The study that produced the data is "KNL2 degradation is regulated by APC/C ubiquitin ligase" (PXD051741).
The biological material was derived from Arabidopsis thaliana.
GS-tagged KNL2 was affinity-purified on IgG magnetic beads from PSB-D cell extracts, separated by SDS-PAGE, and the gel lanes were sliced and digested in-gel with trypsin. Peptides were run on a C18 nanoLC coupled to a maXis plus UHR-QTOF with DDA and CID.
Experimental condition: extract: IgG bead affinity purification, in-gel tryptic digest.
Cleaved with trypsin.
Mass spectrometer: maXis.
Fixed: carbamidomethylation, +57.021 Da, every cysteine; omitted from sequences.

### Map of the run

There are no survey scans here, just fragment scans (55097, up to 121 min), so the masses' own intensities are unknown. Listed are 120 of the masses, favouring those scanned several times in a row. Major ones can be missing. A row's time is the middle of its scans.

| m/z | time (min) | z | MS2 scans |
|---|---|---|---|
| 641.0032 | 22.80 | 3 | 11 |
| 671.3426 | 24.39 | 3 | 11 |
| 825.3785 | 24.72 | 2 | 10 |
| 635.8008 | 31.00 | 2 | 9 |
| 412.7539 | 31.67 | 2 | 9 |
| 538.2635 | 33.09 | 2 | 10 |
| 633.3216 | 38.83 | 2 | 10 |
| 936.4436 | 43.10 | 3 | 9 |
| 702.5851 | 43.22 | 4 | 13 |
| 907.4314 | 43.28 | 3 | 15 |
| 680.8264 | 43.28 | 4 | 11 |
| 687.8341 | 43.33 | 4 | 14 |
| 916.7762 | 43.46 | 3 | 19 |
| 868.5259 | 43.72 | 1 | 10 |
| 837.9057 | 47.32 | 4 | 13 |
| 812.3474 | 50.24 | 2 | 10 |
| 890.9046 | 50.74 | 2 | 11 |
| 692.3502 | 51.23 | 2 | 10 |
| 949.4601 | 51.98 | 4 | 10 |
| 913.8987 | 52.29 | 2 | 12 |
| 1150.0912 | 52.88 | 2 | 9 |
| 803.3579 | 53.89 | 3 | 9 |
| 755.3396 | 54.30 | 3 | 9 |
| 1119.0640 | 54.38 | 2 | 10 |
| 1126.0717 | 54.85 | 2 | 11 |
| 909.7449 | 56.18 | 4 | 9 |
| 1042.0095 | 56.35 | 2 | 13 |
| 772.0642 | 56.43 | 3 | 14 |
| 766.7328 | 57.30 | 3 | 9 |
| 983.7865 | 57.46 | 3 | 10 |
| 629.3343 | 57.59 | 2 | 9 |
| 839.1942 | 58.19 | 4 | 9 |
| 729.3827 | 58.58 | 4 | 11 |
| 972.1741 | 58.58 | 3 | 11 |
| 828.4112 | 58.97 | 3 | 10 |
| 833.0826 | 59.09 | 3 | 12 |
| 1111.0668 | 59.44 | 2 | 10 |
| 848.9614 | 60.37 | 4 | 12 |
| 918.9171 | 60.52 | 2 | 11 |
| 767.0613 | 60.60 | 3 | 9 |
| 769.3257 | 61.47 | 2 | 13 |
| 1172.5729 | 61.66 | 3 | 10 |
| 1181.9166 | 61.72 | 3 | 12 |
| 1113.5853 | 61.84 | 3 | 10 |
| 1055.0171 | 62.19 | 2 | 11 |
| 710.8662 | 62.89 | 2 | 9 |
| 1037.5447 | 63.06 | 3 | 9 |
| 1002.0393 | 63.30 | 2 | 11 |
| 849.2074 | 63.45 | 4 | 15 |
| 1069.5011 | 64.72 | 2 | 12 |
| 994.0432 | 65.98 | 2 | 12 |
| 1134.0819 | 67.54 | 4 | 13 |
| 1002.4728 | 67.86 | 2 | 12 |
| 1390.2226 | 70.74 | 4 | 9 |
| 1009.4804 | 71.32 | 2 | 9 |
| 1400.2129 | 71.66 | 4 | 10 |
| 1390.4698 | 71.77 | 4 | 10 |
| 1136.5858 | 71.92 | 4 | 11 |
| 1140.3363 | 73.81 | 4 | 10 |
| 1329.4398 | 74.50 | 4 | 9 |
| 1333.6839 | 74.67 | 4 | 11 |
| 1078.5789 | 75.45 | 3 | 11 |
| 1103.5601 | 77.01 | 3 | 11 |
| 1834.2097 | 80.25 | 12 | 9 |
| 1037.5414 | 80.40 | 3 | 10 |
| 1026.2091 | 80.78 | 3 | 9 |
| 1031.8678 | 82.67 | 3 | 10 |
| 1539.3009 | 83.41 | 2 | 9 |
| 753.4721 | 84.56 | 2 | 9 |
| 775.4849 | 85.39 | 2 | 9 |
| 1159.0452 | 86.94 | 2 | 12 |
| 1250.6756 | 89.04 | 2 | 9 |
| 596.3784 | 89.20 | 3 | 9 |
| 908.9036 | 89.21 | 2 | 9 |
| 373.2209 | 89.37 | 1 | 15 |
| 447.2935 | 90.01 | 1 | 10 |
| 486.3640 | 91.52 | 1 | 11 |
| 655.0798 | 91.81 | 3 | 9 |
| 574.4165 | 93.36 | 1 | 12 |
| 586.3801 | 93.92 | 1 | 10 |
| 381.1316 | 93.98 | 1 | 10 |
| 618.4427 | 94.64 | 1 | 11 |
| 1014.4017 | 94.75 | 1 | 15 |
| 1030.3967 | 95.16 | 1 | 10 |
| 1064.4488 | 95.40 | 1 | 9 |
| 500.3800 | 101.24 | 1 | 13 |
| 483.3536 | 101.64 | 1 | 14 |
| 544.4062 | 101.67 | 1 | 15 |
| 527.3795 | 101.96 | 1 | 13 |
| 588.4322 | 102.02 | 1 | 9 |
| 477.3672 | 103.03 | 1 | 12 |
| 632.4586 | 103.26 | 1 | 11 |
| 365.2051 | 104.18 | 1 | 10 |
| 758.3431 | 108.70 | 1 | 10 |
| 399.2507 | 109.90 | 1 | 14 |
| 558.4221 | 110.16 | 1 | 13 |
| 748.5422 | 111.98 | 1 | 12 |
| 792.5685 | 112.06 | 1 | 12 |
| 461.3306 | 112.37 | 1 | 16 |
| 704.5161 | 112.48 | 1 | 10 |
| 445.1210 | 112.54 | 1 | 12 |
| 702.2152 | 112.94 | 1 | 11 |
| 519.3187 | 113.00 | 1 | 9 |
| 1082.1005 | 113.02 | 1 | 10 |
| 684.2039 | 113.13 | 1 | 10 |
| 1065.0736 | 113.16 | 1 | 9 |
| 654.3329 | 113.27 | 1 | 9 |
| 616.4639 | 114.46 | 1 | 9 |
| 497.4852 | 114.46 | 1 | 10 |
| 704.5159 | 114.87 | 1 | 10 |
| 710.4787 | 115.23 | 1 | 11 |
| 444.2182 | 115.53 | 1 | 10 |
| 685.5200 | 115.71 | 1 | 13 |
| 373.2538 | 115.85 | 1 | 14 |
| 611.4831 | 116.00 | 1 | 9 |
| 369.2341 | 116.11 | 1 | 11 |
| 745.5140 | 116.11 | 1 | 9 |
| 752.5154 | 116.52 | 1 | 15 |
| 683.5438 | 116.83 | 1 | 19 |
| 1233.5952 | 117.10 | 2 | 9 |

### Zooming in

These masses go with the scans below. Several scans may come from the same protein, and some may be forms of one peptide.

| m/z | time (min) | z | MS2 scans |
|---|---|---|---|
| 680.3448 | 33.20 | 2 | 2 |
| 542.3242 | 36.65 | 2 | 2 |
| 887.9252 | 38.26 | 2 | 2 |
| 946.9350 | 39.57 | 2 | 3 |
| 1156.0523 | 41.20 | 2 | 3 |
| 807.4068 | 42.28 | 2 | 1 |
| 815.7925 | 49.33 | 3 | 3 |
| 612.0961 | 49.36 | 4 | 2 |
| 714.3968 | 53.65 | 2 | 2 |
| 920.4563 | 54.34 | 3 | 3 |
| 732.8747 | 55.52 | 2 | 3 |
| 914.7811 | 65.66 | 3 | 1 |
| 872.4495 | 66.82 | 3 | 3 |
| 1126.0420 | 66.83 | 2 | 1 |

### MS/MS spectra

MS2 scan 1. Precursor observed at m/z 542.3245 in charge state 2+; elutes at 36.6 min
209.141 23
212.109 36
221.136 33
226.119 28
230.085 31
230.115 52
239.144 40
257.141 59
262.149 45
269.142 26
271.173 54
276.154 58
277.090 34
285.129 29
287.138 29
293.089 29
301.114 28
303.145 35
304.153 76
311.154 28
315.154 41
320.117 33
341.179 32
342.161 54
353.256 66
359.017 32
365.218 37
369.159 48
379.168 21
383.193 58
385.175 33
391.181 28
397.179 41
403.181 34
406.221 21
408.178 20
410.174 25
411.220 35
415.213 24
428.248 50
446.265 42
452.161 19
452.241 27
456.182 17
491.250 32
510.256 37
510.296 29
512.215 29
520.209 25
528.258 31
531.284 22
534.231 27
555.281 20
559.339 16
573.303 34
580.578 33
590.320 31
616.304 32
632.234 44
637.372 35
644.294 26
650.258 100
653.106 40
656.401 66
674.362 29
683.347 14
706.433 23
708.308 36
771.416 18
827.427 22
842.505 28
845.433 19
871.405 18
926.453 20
Ion assignments: y2 = 276.154, y4 = 446.265, y5 = 559.339, y6 = 656.401, y7 = 771.416, b4 = 428.248, y5-H2O++ = 271.173, b4-NH3 = 411.220
Proposed peptide: AKLDPLGLEK
Probability: 0.90

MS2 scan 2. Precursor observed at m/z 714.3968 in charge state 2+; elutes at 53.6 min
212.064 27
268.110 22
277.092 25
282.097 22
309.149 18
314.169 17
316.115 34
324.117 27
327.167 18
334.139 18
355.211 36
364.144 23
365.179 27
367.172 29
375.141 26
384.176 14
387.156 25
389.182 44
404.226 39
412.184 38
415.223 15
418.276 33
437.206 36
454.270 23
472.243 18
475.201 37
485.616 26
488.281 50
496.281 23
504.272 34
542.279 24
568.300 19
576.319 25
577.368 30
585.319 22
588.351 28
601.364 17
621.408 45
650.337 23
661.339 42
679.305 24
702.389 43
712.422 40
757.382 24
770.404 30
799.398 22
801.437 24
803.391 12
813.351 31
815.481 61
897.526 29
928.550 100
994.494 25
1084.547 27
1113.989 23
Ion assignments: y3 = 404.226, y5 = 588.351, y6 = 702.389, y7 = 815.481, y8 = 928.550, b3 = 314.169
Proposed peptide: IAEDALLNAIQTR
Probability: 0.99

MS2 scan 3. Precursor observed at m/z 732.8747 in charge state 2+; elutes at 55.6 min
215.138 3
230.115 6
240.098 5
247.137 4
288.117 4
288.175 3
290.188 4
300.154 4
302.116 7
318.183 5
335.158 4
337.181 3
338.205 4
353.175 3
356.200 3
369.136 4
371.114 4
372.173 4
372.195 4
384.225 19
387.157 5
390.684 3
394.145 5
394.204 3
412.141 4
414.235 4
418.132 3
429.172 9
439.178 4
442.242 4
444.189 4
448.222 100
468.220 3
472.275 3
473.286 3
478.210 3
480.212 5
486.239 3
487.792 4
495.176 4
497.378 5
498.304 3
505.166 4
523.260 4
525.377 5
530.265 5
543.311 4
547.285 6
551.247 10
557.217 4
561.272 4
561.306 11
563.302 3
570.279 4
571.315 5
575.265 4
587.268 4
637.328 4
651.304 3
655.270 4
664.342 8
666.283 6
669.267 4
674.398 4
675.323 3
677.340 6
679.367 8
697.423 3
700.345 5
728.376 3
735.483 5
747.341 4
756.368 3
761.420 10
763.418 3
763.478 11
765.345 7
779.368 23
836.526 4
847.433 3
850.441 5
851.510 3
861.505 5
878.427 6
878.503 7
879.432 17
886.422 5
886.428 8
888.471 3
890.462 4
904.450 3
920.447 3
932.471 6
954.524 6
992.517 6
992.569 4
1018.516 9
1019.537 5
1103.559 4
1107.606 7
Ion assignments: y4 = 448.222, y5 = 561.306, y6 = 674.398, y7 = 761.420, y8 = 890.462, y10 = 1018.516, b3 = 318.183, b9 = 904.450, y4-CH4SO = 384.225, y7-CH4SO = 697.423, y10-CH4SO = 954.524, b5-H2O = 486.239, b9-H2O = 886.428, a3 = 290.188, internal-AES = 288.117, internal-GLE = 300.154, internal-PGM[+15.9949] = 302.116
Proposed peptide: FGLEGAESLIPGM[+15.9949]K
Probability: 0.98

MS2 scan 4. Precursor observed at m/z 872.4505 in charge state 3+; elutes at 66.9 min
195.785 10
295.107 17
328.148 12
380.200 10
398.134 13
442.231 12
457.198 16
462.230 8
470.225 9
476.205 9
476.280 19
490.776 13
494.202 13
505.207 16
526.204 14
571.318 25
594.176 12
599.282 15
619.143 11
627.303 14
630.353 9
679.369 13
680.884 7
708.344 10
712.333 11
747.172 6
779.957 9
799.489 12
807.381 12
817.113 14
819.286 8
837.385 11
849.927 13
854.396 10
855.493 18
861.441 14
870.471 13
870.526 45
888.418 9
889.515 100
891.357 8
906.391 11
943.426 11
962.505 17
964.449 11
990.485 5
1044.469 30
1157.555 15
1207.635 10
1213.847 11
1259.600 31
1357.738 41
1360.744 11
Ion assignments: y8 = 889.515, y12 = 1357.738, y12++ = 679.369, b7 = 943.426, b8 = 1044.469, b9 = 1157.555, b13++ = 807.381, internal-TPE = 328.148
Proposed peptide: KIEDFM[+15.9949]YTITPEEIPFQLGLSK
Probability: 0.90

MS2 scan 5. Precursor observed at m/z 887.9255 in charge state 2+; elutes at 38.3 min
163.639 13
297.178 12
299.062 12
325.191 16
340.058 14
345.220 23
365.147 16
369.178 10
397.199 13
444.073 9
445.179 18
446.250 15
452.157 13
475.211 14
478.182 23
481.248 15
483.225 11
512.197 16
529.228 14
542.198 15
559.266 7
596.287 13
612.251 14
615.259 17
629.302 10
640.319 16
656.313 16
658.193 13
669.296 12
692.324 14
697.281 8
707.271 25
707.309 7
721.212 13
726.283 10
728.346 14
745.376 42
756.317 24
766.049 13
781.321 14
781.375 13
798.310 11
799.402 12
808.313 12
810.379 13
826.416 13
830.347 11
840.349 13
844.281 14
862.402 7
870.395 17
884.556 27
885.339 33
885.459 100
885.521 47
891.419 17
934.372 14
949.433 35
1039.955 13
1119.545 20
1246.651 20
Ion assignments: y3 = 345.220, y8 = 862.402, y9 = 949.433, y11 = 1119.545, b5 = 656.313, b7 = 826.416
Proposed peptide: ELFEHAVSM[+15.9949]APSDAVR
Probability: 0.90

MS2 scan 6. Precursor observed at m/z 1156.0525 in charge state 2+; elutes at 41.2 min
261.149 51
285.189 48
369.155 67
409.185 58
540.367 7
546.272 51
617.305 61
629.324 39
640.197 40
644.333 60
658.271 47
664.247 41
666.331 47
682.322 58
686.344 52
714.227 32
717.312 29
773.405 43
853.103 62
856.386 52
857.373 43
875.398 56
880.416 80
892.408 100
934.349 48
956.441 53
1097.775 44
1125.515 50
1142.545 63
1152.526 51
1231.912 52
Ion assignments: y3 = 409.185, y7 = 880.416, y10 = 1152.526, b5 = 546.272, b6 = 617.305, b9 = 892.408, b9-NH3 = 875.398, b12-NH3 = 1142.545
Proposed peptide: NFVGQASTSPGISGQTIQESM[+15.9949]R
Probability: 0.90

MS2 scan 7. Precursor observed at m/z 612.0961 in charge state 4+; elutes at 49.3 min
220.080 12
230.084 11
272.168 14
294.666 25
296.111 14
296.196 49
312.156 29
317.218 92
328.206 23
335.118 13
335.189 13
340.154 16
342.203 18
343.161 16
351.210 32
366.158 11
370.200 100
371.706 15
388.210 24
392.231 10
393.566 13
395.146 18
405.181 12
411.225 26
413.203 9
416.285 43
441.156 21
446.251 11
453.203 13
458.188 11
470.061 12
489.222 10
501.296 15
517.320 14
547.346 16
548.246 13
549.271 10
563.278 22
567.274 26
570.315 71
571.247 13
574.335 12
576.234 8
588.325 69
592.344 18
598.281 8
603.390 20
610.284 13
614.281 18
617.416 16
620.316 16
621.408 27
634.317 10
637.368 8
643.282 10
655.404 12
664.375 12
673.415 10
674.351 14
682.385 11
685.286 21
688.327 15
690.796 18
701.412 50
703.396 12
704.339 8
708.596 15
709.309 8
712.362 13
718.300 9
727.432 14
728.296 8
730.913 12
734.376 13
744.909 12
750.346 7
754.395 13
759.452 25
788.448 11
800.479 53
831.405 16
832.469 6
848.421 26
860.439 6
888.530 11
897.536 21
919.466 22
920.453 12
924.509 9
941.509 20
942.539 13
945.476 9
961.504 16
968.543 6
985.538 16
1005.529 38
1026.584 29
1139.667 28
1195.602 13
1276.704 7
Ion assignments: y3 = 317.218, y4 = 416.285, y7 = 727.432, y9 = 897.536, y10 = 1026.584, y11 = 1139.667, y12 = 1276.704, y13++ = 682.385, y14++ = 730.913, b3 = 388.210, b4 = 501.296, b5 = 588.325, b5++ = 294.666, b6 = 701.412, b6++ = 351.210, b7 = 800.479, b3-H2O = 370.200, b5-H2O = 570.315, b6-H2O++ = 342.203, b9-NH3 = 968.543, a6 = 673.415, internal-PVV = 296.196, internal-VDP = 312.156, internal-VDPV = 411.225
Proposed peptide: HLHLSLVANPSHLEAVDPVVIGK
Probability: 0.99

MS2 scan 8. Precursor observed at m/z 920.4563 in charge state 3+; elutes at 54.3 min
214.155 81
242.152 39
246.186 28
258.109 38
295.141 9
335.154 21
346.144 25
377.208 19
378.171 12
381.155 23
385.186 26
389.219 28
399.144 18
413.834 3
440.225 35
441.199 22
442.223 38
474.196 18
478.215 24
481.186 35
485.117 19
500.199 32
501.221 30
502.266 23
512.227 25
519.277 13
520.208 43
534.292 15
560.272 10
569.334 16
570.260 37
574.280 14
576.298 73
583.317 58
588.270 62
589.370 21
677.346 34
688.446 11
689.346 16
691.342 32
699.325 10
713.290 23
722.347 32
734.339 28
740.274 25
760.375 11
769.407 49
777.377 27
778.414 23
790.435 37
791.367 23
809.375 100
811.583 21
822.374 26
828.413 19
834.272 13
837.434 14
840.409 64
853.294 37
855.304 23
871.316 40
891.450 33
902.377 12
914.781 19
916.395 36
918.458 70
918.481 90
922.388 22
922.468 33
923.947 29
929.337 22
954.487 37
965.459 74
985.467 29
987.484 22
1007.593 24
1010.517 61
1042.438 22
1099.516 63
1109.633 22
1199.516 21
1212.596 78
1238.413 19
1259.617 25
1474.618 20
Ion assignments: y2 = 246.186, y5 = 519.277, y6 = 576.298, y7 = 677.346, y8 = 840.409, y10 = 1010.517, y24++ = 1259.617, b2 = 242.152, b3 = 389.219, y18-NH3++ = 923.947, b5-NH3 = 588.270, b6-H2O = 734.339, b7-NH3 = 822.374, a2 = 214.155, precursor-NH3+++ = 914.781, internal-PVDE = 441.199
Proposed peptide: QIFSEFSGGTRPVDEVGLYTGTGDVK
Probability: 0.90

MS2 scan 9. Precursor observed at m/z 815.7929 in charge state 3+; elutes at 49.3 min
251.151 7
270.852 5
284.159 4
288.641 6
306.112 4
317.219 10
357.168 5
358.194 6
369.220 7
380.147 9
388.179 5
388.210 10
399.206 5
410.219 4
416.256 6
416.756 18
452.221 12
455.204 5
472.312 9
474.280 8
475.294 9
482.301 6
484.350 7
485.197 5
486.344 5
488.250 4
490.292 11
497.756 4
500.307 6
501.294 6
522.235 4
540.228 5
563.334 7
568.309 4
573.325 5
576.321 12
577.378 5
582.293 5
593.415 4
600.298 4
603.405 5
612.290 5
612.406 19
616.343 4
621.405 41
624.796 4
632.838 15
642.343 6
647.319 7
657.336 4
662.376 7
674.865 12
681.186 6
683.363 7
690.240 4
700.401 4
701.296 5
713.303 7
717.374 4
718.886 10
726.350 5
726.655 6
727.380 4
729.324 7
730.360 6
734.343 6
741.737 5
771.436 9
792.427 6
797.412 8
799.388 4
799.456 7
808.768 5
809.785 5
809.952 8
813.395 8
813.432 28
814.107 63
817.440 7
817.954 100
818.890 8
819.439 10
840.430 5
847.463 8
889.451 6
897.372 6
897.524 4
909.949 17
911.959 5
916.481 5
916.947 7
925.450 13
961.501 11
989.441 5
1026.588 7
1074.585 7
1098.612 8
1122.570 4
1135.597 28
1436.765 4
Same neutral mass as scan 7, in a different charge state and at about the same time. Shared peaks include scan 7's b3, b4, y3, y9 and y10.
Ion assignments: y3 = 317.219, y6 = 612.406, y9 = 897.524, y10 = 1026.588, b2 = 251.151, b3 = 388.210, b4 = 501.294, b11-H2O++ = 576.321, precursor-H2O+++ = 809.785
Proposed peptide: HLHLSLVANPSHLEAVDPVVIGK
Probability: 0.90

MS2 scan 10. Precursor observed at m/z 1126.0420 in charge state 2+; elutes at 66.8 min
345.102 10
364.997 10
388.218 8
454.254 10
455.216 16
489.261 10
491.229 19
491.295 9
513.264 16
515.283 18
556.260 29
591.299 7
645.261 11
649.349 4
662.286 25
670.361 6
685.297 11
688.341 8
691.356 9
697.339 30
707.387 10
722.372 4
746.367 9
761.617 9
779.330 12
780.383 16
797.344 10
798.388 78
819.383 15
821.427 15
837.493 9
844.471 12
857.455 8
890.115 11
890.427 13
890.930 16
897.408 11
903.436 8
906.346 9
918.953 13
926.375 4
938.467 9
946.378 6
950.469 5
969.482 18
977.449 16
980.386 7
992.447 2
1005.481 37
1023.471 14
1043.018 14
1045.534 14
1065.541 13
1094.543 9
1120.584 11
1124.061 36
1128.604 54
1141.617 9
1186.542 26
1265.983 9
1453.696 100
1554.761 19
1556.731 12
Ion assignments: y7 = 819.383, y9 = 1023.471, y10 = 1186.542, y13 = 1453.696, b6 = 697.339, b7 = 798.388, b10 = 1065.541, b7-H2O = 780.383, internal-IPED = 455.216, internal-PEDLT = 556.260
Proposed peptide: EIPEDLTPGLYGFTEADLDR
Probability: 0.90

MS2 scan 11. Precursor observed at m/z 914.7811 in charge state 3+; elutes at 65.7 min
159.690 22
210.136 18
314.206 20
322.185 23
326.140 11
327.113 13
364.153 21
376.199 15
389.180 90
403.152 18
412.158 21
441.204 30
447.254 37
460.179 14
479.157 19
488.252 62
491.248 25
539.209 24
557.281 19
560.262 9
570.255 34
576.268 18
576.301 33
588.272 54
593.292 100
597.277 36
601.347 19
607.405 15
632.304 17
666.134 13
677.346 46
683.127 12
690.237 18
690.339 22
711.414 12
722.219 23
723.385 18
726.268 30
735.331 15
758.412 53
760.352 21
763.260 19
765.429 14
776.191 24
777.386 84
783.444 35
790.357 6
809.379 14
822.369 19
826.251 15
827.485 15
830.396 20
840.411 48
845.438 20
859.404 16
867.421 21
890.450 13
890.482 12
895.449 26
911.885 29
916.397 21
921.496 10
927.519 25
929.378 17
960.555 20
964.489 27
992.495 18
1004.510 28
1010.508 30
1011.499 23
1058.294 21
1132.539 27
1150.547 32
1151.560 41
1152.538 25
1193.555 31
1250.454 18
Relative to scan 8, this peptide measures about 17.03 Da lighter. Recurring here: that scan's y6, y7, y8 and y10.
Ion assignments: y6 = 576.301, y7 = 677.346, y8 = 840.411, y10 = 1010.508, y20++ = 1004.510, b5 = 588.272, b6 = 735.331, b7 = 822.369, b11 = 1193.555, b11++ = 597.277, y10-H2O = 992.495, y17-NH3++ = 895.449, b5-H2O = 570.255, internal-FSE = 364.153
Proposed peptide: [-17.0265]-QIFSEFSGGTRPVDEVGLYTGTGDVK
Probability: 0.90

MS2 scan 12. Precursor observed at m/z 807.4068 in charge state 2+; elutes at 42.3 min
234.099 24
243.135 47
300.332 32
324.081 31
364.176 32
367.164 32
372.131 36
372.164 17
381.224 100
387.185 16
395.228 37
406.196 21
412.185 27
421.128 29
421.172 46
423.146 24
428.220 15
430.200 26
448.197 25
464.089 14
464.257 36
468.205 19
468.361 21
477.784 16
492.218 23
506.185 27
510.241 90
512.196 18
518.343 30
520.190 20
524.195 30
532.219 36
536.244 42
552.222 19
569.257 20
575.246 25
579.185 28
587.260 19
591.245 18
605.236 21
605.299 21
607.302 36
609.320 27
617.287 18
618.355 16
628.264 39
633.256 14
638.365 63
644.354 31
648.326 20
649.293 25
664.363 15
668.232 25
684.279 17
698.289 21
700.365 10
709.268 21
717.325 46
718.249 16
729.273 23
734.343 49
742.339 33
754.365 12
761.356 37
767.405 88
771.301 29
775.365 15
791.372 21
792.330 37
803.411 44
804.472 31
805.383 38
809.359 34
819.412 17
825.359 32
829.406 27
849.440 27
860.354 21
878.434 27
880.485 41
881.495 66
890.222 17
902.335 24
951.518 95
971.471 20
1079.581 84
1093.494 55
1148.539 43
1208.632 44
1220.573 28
Ion assignments: y3 = 381.224, y6 = 638.365, y7 = 767.405, y8 = 880.485, y9 = 951.518, y10 = 1079.581, y11 = 1208.632, b2 = 243.135, b3 = 406.196, b6 = 734.343, b7-H2O = 829.406, internal-IESG = 387.185, internal-YEQ = 421.172
Proposed peptide: EIYEQAIESGLPHK
Probability: 0.90

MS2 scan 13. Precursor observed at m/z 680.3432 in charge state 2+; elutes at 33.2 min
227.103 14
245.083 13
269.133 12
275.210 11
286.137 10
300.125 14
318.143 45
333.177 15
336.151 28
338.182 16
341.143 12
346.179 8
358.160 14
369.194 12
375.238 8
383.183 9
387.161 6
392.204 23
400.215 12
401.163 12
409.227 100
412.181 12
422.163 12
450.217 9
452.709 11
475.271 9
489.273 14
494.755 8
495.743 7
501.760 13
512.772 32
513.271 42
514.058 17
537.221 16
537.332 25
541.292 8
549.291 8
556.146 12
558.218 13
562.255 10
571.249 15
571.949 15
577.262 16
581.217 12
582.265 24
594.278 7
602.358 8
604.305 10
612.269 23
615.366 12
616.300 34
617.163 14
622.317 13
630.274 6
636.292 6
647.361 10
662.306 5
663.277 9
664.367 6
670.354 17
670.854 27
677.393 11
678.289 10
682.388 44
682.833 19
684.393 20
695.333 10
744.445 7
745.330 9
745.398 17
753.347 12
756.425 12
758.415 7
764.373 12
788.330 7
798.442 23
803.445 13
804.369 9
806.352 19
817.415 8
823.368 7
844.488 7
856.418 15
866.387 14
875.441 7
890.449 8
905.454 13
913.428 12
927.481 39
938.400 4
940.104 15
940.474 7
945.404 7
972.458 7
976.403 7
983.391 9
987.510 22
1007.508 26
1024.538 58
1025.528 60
Ion assignments: y3 = 409.227, y4 = 537.332, y5 = 684.393, y6 = 798.442, y7 = 927.481, y8 = 1024.538, y8++ = 512.772, b3 = 336.151, b5 = 562.255, b7 = 823.368, y3-NH3 = 392.204, y8-NH3 = 1007.508, b3-H2O = 318.143, internal-TFP = 346.179
Proposed peptide: STFPENFKPHR
Probability: 0.99

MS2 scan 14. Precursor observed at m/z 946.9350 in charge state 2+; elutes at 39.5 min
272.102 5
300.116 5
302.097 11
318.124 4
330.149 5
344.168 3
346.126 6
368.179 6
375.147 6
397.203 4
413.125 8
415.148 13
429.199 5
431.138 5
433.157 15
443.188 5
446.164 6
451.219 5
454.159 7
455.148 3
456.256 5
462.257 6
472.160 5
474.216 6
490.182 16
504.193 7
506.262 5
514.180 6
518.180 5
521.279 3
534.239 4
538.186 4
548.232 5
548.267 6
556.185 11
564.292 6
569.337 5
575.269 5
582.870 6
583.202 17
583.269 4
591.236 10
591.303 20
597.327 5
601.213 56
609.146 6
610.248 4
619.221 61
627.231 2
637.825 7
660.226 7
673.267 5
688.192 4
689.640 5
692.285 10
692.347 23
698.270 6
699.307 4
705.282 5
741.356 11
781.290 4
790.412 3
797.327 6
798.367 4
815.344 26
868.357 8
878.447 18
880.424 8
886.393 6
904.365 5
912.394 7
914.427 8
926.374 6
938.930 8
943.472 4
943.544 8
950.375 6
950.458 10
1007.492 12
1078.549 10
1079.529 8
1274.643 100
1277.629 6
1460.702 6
Ion assignments: y4 = 462.257, y5 = 591.303, y6 = 692.347, y8 = 878.447, y9 = 1007.492, y12 = 1274.643, y12++ = 637.825, y14 = 1460.702, b3 = 318.124, b4 = 433.157, b5 = 490.182, b6 = 619.221, b8 = 815.344, b9 = 886.393, b3-H2O = 300.116, b4-H2O = 415.148, b5-H2O = 472.160, b6-H2O = 601.213, b7-H2O = 698.270, b8-H2O = 797.327, b9-H2O = 868.357, internal-EDG = 302.097, internal-TED = 346.126
Proposed peptide: STEDGEPVAESVTESDLK
Probability: 0.99

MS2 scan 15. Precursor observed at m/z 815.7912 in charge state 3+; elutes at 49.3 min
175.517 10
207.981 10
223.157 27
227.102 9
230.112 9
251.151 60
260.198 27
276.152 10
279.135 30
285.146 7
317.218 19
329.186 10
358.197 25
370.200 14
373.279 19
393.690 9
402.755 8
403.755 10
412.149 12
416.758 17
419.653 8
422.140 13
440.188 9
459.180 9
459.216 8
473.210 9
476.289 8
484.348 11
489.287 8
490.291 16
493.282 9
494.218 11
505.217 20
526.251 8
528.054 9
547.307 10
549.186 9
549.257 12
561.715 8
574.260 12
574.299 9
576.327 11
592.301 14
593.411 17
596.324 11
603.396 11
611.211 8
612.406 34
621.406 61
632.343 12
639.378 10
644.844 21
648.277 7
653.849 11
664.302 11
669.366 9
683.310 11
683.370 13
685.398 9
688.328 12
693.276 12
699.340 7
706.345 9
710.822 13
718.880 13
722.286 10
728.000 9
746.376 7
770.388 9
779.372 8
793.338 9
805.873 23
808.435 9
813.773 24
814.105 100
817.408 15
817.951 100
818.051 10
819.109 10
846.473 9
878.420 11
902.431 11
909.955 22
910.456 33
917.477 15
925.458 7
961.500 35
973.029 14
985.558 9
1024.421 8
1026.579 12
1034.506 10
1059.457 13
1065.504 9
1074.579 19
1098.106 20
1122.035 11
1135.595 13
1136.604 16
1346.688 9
The same precursor as scan 9 and at about the same time. Recurring here: that scan's b2, y3, y6 and y10.
Ion assignments: y3 = 317.218, y6 = 612.406, y10 = 1026.579, y19++ = 973.029, y21++ = 1098.106, b2 = 251.151, b9 = 985.558, b9++ = 493.282, b12++ = 653.849, b17++ = 917.477, b3-H2O = 370.200, b11-H2O++ = 576.327, b12-H2O++ = 644.844, a2 = 223.157
Proposed peptide: HLHLSLVANPSHLEAVDPVVIGK
Probability: 0.90

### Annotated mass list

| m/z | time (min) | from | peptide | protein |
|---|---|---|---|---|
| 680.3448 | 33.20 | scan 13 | STFPENFKPHR | 2-oxoglutarate dehydrogenase, mitochondrial (A0A7G2FPY4) |
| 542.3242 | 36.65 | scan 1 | AKLDPLGLEK | 2-oxoglutarate dehydrogenase, mitochondrial (A0A7G2FPY4) |
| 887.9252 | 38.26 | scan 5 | ELFEHAVSM[+15.9949]APSDAVR | Uncharacterized protein (A0A178ULT4) |
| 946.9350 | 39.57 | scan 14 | STEDGEPVAESVTESDLK | SEC3A |
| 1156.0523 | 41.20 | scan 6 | NFVGQASTSPGISGQTIQESM[+15.9949]R | 2-oxoglutarate dehydrogenase, mitochondrial (A0A7G2FPY4) |
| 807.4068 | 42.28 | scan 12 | EIYEQAIESGLPHK | Uncharacterized protein (A0A178ULT4) |
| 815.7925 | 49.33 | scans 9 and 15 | HLHLSLVANPSHLEAVDPVVIGK | 2-oxoglutarate dehydrogenase, mitochondrial (A0A7G2FPY4) |
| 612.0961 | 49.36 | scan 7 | HLHLSLVANPSHLEAVDPVVIGK | 2-oxoglutarate dehydrogenase, mitochondrial (A0A7G2FPY4) |
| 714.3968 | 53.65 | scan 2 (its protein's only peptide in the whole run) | IAEDALLNAIQTR | Uncharacterized protein (A0A178V0F5) (rests on one peptide) |
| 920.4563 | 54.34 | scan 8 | QIFSEFSGGTRPVDEVGLYTGTGDVK | 2-oxoglutarate dehydrogenase, mitochondrial (A0A7G2FPY4) |
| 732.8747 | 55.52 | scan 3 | FGLEGAESLIPGM[+15.9949]K | 2-oxoglutarate dehydrogenase, mitochondrial (A0A7G2FPY4) |
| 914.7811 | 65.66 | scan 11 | [-17.0265]-QIFSEFSGGTRPVDEVGLYTGTGDVK | 2-oxoglutarate dehydrogenase, mitochondrial (A0A7G2FPY4) |
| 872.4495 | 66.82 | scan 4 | KIEDFM[+15.9949]YTITPEEIPFQLGLSK | SEC3A |
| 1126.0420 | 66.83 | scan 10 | EIPEDLTPGLYGFTEADLDR | 2-oxoglutarate dehydrogenase, mitochondrial (A0A7G2FPY4) |

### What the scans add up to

- Scans 1, 3, 6, 7, 8, 9, 10, 11, 13 and 15: 7 peptides of 2-oxoglutarate dehydrogenase, mitochondrial (AT9943_LOCUS23167, A0A7G2FPY4). These scans cover residues 102-123, 139-148, 150-169, 266-279, 316-341, 357-379 and 610-620 of its 1497 residues.
- Scans 4 and 14: 2 peptides of Exocyst complex component SEC3A (SEC3A, Q9SX85). These scans cover residues 177-194 and 787-808 of its 887 residues.
- Scans 5 and 12: 2 peptides of Uncharacterized protein (At5g28740, A0A178ULT4). These scans cover residues 609-624 and 681-694 of its 917 residues.